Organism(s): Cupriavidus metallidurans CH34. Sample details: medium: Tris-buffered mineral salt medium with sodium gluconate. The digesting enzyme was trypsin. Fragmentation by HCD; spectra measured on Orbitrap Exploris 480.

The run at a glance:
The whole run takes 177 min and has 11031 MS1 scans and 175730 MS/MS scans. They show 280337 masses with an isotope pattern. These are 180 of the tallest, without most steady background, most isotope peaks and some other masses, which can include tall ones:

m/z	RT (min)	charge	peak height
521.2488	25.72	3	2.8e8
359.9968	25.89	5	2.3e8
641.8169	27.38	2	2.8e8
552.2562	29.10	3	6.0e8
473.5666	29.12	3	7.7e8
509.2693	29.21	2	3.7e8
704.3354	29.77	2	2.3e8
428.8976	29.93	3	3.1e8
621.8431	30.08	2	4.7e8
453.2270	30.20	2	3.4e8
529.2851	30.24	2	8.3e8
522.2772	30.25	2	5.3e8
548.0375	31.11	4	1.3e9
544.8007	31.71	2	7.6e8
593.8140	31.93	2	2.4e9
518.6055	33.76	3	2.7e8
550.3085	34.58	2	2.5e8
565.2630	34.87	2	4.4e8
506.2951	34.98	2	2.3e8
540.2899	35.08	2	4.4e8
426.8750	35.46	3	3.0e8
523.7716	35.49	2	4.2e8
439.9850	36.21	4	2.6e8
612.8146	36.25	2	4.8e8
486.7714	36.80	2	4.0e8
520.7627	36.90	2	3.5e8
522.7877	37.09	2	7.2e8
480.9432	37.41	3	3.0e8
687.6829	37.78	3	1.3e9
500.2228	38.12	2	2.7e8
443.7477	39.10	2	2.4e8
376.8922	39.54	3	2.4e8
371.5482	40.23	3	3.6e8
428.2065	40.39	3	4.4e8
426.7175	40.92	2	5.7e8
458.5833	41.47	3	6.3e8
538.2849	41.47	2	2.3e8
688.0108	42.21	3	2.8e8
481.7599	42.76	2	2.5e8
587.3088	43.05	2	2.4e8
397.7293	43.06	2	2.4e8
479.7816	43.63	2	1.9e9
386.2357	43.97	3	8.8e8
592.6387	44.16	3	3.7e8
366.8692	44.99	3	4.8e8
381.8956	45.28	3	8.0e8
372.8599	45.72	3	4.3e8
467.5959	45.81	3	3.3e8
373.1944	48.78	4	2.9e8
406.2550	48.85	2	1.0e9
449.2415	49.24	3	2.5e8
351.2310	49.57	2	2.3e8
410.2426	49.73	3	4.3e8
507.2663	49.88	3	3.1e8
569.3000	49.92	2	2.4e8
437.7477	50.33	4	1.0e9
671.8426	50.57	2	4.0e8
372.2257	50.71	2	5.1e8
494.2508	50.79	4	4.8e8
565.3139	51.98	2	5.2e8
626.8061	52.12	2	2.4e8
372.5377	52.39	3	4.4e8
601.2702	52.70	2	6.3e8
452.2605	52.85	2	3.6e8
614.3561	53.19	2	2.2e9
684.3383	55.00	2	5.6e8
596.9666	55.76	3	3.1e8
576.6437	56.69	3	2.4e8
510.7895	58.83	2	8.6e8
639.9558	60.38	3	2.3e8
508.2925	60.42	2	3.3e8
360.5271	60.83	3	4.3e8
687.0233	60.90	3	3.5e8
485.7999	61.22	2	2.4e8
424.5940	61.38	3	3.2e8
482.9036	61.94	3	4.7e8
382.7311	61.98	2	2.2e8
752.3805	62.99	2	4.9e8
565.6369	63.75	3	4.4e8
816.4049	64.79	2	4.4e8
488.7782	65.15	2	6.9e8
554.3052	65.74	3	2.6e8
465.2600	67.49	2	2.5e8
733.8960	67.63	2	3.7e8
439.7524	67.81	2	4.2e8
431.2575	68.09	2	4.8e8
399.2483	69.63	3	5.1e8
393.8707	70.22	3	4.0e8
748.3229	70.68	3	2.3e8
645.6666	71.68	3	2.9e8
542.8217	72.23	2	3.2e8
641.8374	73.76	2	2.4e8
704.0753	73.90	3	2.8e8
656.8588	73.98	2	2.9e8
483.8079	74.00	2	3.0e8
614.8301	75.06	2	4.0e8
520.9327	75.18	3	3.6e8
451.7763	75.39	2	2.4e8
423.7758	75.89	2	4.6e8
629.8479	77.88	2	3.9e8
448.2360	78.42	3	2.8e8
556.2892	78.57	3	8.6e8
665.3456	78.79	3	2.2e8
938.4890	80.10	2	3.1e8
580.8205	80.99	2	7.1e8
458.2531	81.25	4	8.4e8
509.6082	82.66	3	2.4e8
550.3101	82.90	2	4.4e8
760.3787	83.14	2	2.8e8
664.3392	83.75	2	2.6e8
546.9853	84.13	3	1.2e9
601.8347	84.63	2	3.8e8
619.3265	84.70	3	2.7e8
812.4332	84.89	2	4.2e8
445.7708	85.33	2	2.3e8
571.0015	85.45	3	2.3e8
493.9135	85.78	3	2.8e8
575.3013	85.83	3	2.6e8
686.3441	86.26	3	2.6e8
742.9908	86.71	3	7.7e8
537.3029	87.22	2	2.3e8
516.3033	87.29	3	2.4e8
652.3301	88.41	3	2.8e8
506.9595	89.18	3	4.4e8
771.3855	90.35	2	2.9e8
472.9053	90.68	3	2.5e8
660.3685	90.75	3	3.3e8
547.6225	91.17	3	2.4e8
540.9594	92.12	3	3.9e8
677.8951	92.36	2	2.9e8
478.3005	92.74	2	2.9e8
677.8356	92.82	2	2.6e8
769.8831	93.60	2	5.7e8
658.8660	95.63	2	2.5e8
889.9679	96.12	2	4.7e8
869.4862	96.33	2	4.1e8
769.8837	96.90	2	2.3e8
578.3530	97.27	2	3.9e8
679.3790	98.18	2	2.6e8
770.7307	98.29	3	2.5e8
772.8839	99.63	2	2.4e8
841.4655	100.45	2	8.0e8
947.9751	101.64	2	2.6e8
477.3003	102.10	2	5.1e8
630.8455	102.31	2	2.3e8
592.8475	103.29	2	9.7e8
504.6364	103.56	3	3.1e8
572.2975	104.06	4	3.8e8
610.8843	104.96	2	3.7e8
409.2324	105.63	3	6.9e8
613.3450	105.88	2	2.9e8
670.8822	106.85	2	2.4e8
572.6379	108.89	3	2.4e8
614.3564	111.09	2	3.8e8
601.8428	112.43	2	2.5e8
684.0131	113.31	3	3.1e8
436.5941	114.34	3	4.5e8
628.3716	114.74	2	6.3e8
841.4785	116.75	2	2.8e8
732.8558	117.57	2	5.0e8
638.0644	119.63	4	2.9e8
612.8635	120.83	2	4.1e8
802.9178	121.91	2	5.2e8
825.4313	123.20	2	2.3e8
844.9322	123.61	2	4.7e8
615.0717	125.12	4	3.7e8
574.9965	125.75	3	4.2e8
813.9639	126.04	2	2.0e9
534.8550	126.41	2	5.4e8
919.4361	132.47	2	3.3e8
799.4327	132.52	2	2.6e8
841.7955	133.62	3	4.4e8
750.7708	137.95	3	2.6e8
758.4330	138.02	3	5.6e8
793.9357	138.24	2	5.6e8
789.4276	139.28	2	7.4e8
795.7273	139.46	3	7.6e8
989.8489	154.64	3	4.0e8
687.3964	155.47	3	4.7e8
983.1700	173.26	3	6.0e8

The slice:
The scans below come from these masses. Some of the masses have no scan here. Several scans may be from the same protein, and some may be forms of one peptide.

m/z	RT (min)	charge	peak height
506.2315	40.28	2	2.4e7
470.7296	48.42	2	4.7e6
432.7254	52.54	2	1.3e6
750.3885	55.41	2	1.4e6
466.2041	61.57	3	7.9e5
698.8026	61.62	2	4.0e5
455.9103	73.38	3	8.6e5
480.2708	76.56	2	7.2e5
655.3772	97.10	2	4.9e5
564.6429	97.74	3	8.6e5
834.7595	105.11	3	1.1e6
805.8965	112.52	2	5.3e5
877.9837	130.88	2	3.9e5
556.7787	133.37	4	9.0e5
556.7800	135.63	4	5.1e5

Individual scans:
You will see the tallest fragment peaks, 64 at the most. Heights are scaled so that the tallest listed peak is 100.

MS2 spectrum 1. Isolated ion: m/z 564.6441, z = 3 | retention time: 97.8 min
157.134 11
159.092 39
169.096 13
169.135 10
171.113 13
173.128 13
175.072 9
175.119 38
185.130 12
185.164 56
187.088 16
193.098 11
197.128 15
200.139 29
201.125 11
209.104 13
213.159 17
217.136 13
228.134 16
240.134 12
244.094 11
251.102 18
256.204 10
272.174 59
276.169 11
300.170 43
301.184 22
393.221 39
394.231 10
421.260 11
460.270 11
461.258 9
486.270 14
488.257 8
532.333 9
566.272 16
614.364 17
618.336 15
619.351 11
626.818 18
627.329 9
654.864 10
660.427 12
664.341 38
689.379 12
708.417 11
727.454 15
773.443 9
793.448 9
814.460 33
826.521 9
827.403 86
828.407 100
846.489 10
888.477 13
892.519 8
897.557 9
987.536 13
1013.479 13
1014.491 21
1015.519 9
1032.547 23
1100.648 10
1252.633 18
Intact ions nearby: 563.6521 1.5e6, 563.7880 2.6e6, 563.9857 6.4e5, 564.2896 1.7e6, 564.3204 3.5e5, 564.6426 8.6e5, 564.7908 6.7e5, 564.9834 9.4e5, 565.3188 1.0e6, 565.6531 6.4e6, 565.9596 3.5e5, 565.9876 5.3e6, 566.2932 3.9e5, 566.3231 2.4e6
Ions assigned:
- y(1) +R, 175.12
- y(2) +P, 272.17
- y(4) +LF, 532.33
- y(5) +K, 660.43
- y(7) +AD, 846.49
- y(8)^2+ +E, 488.26
- y(9) +G, 1032.55
- y(11) +GY, 1252.63
- y(11)^2+, 626.82
- b(2) +LV, 213.16
- y(9)-NH3, 1015.52
- b(10)-H2O, 1014.49
- a(2), 185.16
Possible identities: {"LVNLGYGEADKLFPR": 0.99}
Protein: Putative NADH dehydrogenase/NAD(P)H nitroreductase Rmet_1009 (rutE, Q1LPN1)

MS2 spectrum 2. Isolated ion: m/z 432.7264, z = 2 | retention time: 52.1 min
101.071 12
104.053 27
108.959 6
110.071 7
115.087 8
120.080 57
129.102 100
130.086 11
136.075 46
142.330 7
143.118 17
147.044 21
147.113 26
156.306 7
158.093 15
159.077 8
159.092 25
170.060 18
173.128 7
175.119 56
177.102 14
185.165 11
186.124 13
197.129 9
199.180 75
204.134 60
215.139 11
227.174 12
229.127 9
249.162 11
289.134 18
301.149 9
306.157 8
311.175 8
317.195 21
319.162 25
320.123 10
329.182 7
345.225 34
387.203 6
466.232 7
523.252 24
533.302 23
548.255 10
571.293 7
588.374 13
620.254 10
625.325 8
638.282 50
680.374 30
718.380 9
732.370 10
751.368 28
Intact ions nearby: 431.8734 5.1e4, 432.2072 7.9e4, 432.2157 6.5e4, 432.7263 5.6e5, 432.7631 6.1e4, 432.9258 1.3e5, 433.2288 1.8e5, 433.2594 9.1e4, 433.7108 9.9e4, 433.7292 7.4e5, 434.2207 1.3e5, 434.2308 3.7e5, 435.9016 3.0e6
Ions assigned:
- y(1) +K, 147.11
- y(2) +G, 204.13
- y(3) +D, 319.16
- y(4) +F, 466.23
- y(5) +G, 523.25
- y(6) +D, 638.28
- y(7) +L, 751.37
- b(2) +LL, 227.17
- y(1)-H2O, 129.10
- y(1)-NH3, 130.09
- y(2)-H2O, 186.12
- y(3)-H2O, 301.15
- a(2), 199.18
- int(DGF), 320.12
- immonium F, 120.08
Possible identities: {"LLDGFDGK": 0.99}
Protein: Fido domain-containing protein (Rmet_4648, Q1LEB6)

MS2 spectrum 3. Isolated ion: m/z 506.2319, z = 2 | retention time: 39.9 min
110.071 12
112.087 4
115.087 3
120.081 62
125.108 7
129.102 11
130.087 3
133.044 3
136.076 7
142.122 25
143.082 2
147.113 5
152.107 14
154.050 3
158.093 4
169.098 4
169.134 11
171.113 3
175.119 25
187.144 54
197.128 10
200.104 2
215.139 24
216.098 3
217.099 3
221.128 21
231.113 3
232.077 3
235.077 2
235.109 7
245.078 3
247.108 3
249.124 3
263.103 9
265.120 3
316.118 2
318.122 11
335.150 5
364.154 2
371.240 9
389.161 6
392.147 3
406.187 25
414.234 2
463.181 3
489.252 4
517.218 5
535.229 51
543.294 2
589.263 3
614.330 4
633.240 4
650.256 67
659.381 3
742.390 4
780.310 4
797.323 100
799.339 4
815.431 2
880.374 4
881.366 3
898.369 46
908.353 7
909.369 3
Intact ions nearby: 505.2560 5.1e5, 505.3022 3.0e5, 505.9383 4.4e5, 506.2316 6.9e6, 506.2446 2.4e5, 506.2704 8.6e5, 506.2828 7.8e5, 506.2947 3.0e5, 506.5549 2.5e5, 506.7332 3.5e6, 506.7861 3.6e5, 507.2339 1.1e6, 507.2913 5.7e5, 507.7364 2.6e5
Ions assigned:
- y(1) +R, 175.12
- y(2) +C(cam), 335.15
- y(3) +A, 406.19
- y(4) +E, 535.23
- y(5) +D, 650.26
- y(6) +F, 797.32
- y(7) +T, 898.37
- b(2) +LT, 215.14
- y(1)-NH3, 158.09
- y(2)-NH3, 318.12
- y(3)-NH3, 389.16
- y(4)-H2O, 517.22
- b(2)-H2O, 197.13
- a(2), 187.14
- int(TF-CO), 221.13
- int(TF-H2O), 231.11
- int(AC(cam)), 232.08
- int(FD-CO), 235.11
- int(DE), 245.08
- int(TF), 249.12
- int(FD), 263.10
- int(FDE), 392.15
- int(FDEA), 463.18
- immonium R-NH3, 112.09
- immonium F, 120.08
- immonium C(cam), 133.04
Possible identities: {"LTFDEAC(cam)R": 0.99}
Protein: Putative NADH dehydrogenase/NAD(P)H nitroreductase Rmet_1009 (rutE, Q1LPN1)

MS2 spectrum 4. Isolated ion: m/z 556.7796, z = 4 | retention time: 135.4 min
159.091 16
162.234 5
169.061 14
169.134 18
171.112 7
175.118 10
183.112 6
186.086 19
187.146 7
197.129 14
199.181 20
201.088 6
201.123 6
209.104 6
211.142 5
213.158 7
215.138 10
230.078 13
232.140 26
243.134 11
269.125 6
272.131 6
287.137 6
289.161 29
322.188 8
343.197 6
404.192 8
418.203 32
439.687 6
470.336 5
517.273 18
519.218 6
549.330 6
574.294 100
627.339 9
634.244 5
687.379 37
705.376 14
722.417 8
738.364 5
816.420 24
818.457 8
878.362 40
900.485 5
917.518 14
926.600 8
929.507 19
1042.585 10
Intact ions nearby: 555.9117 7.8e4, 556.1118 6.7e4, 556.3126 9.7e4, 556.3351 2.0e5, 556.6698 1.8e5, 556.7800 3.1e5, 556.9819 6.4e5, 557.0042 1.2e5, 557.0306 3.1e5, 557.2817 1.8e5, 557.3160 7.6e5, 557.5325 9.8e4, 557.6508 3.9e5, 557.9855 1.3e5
Ions assigned:
- y(1) +R, 175.12
- y(2) +G, 232.14
- y(4) +GN(deam), 404.19
- y(5) +D, 519.22
- y(6) +D, 634.24
- y(8) +PF, 878.36
- y(8)^2+, 439.69
- y(13)^2+, 738.36
- immonium W, 159.09
Possible identities: {"AGLAHLWFVTLHPFDDGN(deam)GR": 0.90}
Protein: Fido domain-containing protein (Rmet_4648, Q1LEB6)

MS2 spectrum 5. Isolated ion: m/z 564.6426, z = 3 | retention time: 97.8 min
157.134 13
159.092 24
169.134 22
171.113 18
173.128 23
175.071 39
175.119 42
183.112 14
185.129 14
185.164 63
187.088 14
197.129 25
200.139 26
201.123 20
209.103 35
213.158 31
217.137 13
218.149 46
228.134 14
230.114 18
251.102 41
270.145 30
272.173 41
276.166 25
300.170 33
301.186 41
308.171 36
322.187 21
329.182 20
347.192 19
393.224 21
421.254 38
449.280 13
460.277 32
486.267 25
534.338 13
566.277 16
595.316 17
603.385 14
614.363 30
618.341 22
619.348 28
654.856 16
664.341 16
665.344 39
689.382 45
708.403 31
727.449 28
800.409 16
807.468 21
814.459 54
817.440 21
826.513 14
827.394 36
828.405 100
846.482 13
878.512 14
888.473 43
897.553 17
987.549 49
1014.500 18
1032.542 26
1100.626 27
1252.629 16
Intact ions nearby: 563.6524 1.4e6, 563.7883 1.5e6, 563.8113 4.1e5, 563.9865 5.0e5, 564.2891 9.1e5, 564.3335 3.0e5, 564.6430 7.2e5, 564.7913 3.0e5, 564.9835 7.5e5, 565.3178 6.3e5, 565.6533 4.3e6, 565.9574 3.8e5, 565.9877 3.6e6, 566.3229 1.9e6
Same precursor as scan 1 and at about the same time. Recurring here: scan 1's b(2), y(1), y(2), y(7), y(9) and y(11).
Ions assigned:
- y(1) +R, 175.12
- y(2) +P, 272.17
- y(7), 846.48
- y(9) +GE, 1032.54
- y(11) +GY, 1252.63
- b(2) +LV, 213.16
- a(2), 185.16
Possible identities: {"LVNLGYGEADKLFPR": 0.70}
Protein: Putative NADH dehydrogenase/NAD(P)H nitroreductase Rmet_1009 (rutE, Q1LPN1), if the peptide is right

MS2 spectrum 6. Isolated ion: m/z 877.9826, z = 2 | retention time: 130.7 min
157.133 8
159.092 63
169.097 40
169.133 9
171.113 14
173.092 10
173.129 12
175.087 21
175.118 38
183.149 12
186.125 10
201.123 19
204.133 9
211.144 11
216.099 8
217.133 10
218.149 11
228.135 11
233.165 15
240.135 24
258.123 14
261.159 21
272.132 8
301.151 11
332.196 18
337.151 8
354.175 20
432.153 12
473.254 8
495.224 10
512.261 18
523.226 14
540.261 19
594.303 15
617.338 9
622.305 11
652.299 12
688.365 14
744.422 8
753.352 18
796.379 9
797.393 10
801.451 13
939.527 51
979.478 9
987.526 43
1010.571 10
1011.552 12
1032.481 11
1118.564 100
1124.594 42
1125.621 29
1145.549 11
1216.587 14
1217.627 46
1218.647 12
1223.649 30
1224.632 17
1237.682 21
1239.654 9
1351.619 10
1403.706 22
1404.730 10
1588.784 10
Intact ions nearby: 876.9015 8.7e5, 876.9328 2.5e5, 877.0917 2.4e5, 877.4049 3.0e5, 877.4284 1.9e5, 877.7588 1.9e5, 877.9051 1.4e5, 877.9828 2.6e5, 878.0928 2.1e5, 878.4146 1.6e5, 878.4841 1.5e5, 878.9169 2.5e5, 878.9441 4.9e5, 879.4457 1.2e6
Ions assigned:
- y(1) +R, 175.12
- y(9), 939.53
- y(10) +A, 1010.57
- y(11) +N, 1124.59
- y(12) +I, 1237.68
- b(2) +FL, 261.16
- b(3) +A, 332.20
- a(2), 233.17
- immonium W, 159.09
Possible identities: {"FLAWINAPSGEAPLIR": 0.90}
Protein: Fido domain-containing protein (Rmet_4648, Q1LEB6)

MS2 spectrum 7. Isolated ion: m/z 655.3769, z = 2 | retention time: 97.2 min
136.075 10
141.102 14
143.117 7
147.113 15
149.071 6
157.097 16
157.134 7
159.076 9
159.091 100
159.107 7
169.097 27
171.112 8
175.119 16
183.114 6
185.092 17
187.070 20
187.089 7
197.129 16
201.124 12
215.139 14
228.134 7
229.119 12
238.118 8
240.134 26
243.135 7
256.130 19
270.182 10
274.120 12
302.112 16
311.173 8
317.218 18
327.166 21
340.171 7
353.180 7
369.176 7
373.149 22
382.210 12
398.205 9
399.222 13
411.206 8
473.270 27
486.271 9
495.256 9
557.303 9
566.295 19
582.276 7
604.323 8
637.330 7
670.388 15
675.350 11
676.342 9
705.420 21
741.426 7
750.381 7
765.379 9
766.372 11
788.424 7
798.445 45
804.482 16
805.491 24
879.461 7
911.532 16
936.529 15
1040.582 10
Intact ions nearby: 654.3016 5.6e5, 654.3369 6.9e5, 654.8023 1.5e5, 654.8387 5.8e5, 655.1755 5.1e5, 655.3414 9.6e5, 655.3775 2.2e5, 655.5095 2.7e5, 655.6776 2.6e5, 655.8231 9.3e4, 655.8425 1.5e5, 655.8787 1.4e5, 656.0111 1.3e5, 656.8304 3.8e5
Ions assigned:
- y(1) +R, 175.12
- y(4) +PVD, 486.27
- y(5) +A, 557.30
- y(6) +L, 670.39
- y(7) +A, 741.43
- y(8) +G, 798.45
- y(9) +I, 911.53
- y(10) +E, 1040.58
- b(2) +LG, 171.11
- b(3) +V, 270.18
- b(4) +E, 399.22
- a(2), 143.12
Possible identities: {"LGVEIGALAPVDR": 0.99}
Protein: Fido domain-containing protein (Rmet_4648, Q1LEB6)

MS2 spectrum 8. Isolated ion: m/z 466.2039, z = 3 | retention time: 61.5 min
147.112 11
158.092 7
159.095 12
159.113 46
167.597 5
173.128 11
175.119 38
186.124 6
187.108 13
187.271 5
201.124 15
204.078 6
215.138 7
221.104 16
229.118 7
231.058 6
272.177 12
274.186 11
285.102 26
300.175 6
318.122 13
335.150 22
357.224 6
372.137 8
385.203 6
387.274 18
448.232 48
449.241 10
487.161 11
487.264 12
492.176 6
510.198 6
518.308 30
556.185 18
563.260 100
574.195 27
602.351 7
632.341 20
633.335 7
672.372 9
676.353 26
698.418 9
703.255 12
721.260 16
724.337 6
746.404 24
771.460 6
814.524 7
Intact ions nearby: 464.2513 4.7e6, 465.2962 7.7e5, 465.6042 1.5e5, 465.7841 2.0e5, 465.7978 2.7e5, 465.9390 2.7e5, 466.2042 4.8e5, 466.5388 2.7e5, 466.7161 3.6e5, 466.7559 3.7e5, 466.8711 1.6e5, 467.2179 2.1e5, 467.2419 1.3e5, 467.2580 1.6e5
Ions assigned:
- y(1) +R, 175.12
- y(2) +C(cam), 335.15
- y(3) +L, 448.23
- y(4) +D, 563.26
- y(5) +L, 676.35
- b(2) +M(ox)H, 285.10
- b(3) +S, 372.14
- b(4) +D, 487.16
- b(5) +S, 574.20
- b(6) +F, 721.26
- y(1)-NH3, 158.09
- y(2)-NH3, 318.12
- b(2)-CH4SO, 221.10
- b(5)-CH4SO, 510.20
- b(5)-H2O, 556.19
- b(6)-H2O, 703.26
- int(LD-CO), 201.12
- int(LD), 229.12
Possible identities: {"M(ox)HSDSFLDLC(cam)R": 0.99}
Protein: Glycolate oxidase subunit GlcD (glcD2, Q1LPB2)

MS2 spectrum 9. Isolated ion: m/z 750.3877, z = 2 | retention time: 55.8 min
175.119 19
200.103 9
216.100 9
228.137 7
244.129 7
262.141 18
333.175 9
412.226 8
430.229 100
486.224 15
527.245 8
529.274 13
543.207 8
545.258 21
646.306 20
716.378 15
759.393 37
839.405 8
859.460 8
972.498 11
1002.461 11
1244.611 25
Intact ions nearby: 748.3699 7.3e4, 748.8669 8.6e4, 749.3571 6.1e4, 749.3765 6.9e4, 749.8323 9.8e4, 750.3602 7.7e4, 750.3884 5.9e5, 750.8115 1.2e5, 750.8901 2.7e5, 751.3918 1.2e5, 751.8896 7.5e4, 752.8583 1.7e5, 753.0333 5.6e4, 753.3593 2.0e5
Ions assigned:
- y(2) +DK, 262.14
- y(3) +A, 333.18
- y(4) +P, 430.23
- y(5) +D, 545.26
- y(6) +T, 646.31
- y(7) +L, 759.39
- y(9) +NV, 972.50
- y(12) +GSQ, 1244.61
- y(2)-H2O, 244.13
- y(4)-H2O, 412.23
- y(5)-H2O, 527.25
- int(SQ), 216.10
Possible identities: {"AAIGSQNVLTDPADK": 0.99}
Protein: Glycolate oxidase subunit GlcD (glcD2, Q1LPB2)

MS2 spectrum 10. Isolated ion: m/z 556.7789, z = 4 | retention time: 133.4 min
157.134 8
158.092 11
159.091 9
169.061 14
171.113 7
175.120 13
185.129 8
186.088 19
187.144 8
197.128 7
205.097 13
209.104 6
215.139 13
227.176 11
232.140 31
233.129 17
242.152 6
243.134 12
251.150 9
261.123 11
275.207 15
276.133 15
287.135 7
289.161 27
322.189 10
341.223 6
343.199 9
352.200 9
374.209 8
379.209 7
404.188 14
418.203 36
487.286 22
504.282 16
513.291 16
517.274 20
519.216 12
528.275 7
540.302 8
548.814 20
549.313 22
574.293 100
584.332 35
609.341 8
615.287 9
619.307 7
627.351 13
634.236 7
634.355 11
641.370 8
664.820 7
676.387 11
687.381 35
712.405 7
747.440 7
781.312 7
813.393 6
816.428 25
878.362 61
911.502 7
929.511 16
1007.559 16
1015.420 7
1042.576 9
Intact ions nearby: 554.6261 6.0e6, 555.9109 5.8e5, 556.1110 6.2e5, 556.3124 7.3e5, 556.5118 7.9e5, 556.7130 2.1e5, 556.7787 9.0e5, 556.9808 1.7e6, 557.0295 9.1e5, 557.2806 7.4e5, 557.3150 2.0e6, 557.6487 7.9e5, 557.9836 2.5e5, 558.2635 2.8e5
Same precursor as scan 4, but 2 min earlier. Recurring here: scan 4's y(1), y(2), y(4), y(5), y(6) and y(8).
Ions assigned:
- y(1) +R, 175.12
- y(2) +G, 232.14
- y(4) +GN(deam), 404.19
- y(5) +D, 519.22
- y(6) +D, 634.24
- y(7) +F, 781.31
- y(8) +P, 878.36
- y(9) +H, 1015.42
- y(11)^2+ +TL, 615.29
- y(12)^2+ +V, 664.82
- b(3) +AGL, 242.15
- y(1)-NH3, 158.09
- int(LAH), 322.19
- int(TLH), 352.20
- int(GLAH), 379.21
- immonium W, 159.09
Possible identities: {"AGLAHLWFVTLHPFDDGN(deam)GR": 0.95}
Protein: Fido domain-containing protein (Rmet_4648, Q1LEB6)

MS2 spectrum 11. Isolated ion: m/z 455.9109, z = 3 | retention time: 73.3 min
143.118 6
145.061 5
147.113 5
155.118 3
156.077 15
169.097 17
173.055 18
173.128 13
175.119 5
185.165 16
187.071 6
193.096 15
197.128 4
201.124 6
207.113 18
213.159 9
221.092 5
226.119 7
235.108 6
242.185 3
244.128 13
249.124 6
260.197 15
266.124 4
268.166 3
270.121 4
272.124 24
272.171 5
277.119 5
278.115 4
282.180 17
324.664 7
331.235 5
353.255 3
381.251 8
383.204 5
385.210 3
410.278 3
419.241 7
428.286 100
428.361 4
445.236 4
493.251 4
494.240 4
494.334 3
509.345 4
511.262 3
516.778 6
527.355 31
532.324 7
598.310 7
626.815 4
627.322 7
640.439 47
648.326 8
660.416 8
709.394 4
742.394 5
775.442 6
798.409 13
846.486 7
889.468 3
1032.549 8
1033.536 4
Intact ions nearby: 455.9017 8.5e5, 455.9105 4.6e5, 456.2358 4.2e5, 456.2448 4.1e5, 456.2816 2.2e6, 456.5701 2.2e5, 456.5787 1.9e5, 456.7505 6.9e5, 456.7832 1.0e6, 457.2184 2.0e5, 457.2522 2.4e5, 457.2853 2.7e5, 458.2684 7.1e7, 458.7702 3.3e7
Relative to scan 1, this peptide measures about 326.20 Da lighter. Shared peaks include that scan's y(1), y(2), y(4), y(5), y(7), y(9) and y(11)^2+.
Ions assigned:
- y(1) +R, 175.12
- y(2) +P, 272.17
- y(3) +F, 419.24
- y(4) +L, 532.32
- y(5) +K, 660.42
- y(6) +D, 775.44
- y(7) +A, 846.49
- y(9) +GE, 1032.55
- y(9)^2+, 516.78
- y(10)^2+ +Y, 598.31
- y(11)^2+ +G, 626.82
- a(2), 143.12
Possible identities: {"LGYGEADKLFPR": 0.90}
Protein: Putative NADH dehydrogenase/NAD(P)H nitroreductase Rmet_1009 (rutE, Q1LPN1)

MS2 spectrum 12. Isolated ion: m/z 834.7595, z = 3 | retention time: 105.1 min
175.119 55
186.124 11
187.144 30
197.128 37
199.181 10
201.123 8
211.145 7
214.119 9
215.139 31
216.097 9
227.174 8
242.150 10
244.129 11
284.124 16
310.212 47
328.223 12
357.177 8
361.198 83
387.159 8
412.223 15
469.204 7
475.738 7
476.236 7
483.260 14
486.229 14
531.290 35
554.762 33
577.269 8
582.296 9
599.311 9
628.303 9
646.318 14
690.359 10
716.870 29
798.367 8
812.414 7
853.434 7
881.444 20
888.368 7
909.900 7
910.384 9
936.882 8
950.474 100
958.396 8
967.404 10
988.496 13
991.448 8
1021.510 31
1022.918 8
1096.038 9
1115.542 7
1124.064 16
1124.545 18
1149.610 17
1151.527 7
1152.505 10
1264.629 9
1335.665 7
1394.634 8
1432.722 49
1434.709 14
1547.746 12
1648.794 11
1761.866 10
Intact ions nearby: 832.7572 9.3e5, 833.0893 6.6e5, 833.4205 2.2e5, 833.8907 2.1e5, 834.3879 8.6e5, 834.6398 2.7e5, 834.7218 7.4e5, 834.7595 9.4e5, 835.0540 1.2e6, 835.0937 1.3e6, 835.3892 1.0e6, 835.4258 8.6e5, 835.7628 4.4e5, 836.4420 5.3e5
Relative to scan 9, the neutral mass is about 1002.50 Da heavier. Shifted by that mass: scan 9's y(2) to 1264.63 (y(10) here), y(3) to 1335.67 (y(11) here), y(4) to 1432.72 (y(12) here), y(5) to 1547.75 (y(13) here), y(6) to 1648.79 (y(14) here).
Ions assigned:
- y(1) +R, 175.12
- y(2) +W, 361.20
- y(4) +TD, 577.27
- y(5) +L, 690.36
- y(6) +Y, 853.43
- y(7) +P, 950.47
- y(7)^2+, 475.74
- y(8) +A, 1021.51
- y(9) +K, 1149.61
- y(10) +D, 1264.63
- y(11) +A, 1335.67
- y(12) +P, 1432.72
- y(12)^2+, 716.87
- y(13) +D, 1547.75
- y(14) +T, 1648.79
- y(15) +L, 1761.87
- y(15)^2+, 881.44
- y(20)^2+, 1124.06
- y(20)-NH3^2+, 1115.54
- int(NV-CO), 186.12
- int(LT-CO), 187.14
- int(LT-H2O), 197.13
- int(NV), 214.12
- int(LT), 215.14
- int(SQ), 216.10
- int(AIG), 242.15
- int(DK), 244.13
- int(DPA), 284.12
- int(PADKA), 483.26
- y(7)^2+ iso1, 476.24
Possible identities: {"AAIGSQNVLTDPADKAPYLTDWR": 0.99}
Protein: Glycolate oxidase subunit GlcD (glcD2, Q1LPB2)

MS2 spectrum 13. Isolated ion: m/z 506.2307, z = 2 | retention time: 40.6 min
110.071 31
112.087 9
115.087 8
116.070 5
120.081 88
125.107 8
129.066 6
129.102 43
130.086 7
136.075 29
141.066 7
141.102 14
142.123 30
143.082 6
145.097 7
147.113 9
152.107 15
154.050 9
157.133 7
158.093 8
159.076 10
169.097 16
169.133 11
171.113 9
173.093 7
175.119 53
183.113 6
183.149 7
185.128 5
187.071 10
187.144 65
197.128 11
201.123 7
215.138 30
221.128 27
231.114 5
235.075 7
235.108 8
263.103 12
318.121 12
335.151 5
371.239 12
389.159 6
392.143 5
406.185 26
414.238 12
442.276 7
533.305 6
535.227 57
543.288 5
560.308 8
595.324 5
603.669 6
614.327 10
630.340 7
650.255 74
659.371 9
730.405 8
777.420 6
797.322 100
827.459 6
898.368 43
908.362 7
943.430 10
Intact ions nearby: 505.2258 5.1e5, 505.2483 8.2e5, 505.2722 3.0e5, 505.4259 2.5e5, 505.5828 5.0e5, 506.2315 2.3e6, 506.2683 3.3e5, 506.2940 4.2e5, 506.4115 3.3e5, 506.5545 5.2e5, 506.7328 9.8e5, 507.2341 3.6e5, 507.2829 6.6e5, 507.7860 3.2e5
The same precursor as scan 3. Recurring here: scan 3's b(2), y(1), y(2), y(3), y(4), y(5), y(6) and y(7).
Ions assigned:
- y(1) +R, 175.12
- y(2) +C(cam), 335.15
- y(3) +A, 406.19
- y(4) +E, 535.23
- y(5) +D, 650.26
- y(6) +F, 797.32
- y(7) +T, 898.37
- b(2) +LT, 215.14
- y(1)-NH3, 158.09
- y(2)-NH3, 318.12
- y(3)-NH3, 389.16
- b(2)-H2O, 197.13
- a(2), 187.14
- int(FD-CO), 235.11
- int(FD), 263.10
- int(FDE), 392.14
- immonium R-NH3, 112.09
- immonium F, 120.08
Possible identities: {"LTFDEAC(cam)R": 0.99}
Protein: Putative NADH dehydrogenase/NAD(P)H nitroreductase Rmet_1009 (rutE, Q1LPN1)

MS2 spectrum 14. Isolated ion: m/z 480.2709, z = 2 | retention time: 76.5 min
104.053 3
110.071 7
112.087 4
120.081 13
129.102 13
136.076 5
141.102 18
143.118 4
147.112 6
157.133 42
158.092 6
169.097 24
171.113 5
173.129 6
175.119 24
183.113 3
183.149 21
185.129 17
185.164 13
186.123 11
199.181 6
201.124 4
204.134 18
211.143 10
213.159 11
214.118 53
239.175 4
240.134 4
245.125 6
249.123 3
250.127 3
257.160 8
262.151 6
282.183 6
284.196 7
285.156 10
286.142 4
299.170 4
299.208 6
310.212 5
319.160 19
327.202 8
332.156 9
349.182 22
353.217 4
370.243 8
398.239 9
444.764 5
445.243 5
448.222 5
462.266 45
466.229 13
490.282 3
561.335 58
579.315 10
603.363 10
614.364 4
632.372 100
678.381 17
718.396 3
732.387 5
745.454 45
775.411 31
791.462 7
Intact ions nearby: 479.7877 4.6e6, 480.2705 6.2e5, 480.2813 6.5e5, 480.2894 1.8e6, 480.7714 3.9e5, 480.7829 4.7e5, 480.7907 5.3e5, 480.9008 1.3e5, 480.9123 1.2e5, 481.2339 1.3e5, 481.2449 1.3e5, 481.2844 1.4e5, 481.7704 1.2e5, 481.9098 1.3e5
Ions assigned:
- y(1) +R, 175.12
- y(4) +MLA, 490.28
- y(5) +L, 603.36
- y(6) +D, 718.40
- y(7) +G, 775.41
- b(2) +AI, 185.13
- y(1)-NH3, 158.09
- a(2), 157.13
- immonium M, 104.05
- immonium R-NH3, 112.09
Possible identities: {"AIGDLMLAR": 0.99}
Protein: Fido domain-containing protein (Rmet_4648, Q1LEB6)
Probable co-eluting peptide: GGVLAVLSSR (2+, m/z 479.79): b(3) 214.12, y(2) 262.15, b(4) 327.20, y(3) 349.18, b(5) 398.24, y(4) 462.27, y(5) 561.34, y(6) 632.37, y(7) 745.45

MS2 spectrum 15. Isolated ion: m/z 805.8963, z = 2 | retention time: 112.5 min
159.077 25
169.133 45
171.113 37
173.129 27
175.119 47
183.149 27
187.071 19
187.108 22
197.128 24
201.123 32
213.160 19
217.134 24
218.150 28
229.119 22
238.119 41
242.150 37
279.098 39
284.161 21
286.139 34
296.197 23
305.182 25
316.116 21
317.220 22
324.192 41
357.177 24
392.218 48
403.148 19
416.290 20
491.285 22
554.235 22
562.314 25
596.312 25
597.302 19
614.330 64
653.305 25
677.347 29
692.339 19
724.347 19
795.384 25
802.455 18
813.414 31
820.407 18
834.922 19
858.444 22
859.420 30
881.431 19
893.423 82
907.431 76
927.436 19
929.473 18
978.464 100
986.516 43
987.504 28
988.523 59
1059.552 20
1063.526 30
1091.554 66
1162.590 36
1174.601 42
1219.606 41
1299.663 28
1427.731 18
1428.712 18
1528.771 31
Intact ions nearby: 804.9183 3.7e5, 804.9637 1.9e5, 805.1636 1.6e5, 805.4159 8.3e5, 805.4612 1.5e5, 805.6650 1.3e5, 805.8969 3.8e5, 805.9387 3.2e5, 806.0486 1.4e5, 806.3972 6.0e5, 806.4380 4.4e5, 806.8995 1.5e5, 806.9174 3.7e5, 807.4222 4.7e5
Ions assigned:
- y(1) +R, 175.12
- y(6), 692.34
- y(7) +Q, 820.41
- y(8) +S, 907.43
- y(9) +A, 978.46
- y(10) +L, 1091.55
- y(11) +A, 1162.59
- y(12) +G, 1219.61
- b(2) +YD, 279.10
- int(LGA), 242.15
- int(DLG), 286.14
- int(DLGA), 357.18
Possible identities: {"YDLGALASQMAEVSR": 0.99}
Protein: Fido domain-containing protein (Rmet_4648, Q1LEB6)

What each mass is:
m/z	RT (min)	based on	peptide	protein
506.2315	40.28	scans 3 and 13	LTFDEAC(cam)R	rutE
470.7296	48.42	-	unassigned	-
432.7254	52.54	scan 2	LLDGFDGK	Fido domain-containing protein (Q1LEB6)
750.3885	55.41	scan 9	AAIGSQNVLTDPADK	glcD2
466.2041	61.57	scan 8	M(ox)HSDSFLDLC(cam)R	glcD2
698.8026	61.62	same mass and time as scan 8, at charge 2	M(ox)HSDSFLDLC(cam)R	glcD2
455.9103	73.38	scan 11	LGYGEADKLFPR	rutE
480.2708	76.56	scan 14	AIGDLMLAR	Fido domain-containing protein (Q1LEB6)
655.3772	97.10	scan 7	LGVEIGALAPVDR	Fido domain-containing protein (Q1LEB6)
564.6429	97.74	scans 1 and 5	LVNLGYGEADKLFPR	rutE
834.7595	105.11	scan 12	AAIGSQNVLTDPADKAPYLTDWR	glcD2
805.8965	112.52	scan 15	YDLGALASQMAEVSR	Fido domain-containing protein (Q1LEB6)
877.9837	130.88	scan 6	FLAWINAPSGEAPLIR	Fido domain-containing protein (Q1LEB6)
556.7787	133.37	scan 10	AGLAHLWFVTLHPFDDGN(deam)GR	Fido domain-containing protein (Q1LEB6)
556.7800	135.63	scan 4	AGLAHLWFVTLHPFDDGN(deam)GR	Fido domain-containing protein (Q1LEB6)

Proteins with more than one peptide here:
- Scans 1, 3, 11 and 13: 3 peptides of Putative NADH dehydrogenase/NAD(P)H nitroreductase Rmet_1009 (rutE, Q1LPN1). These scans cover residues 168-182 and 186-193 of its 195 residues. Scan 5 may belong here too.
- Scans 2, 4, 6, 7, 10, 14 and 15: 6 peptides of Fido domain-containing protein (Rmet_4648, Q1LEB6). These scans cover residues 20-34, 87-99, 184-219, 223-231 and 318-325 of its 384 residues.
- Scans 8, 9 and 12: 3 peptides of Glycolate oxidase subunit GlcD (glcD2, Q1LPB2). These scans cover residues 1-34 of its 474 residues.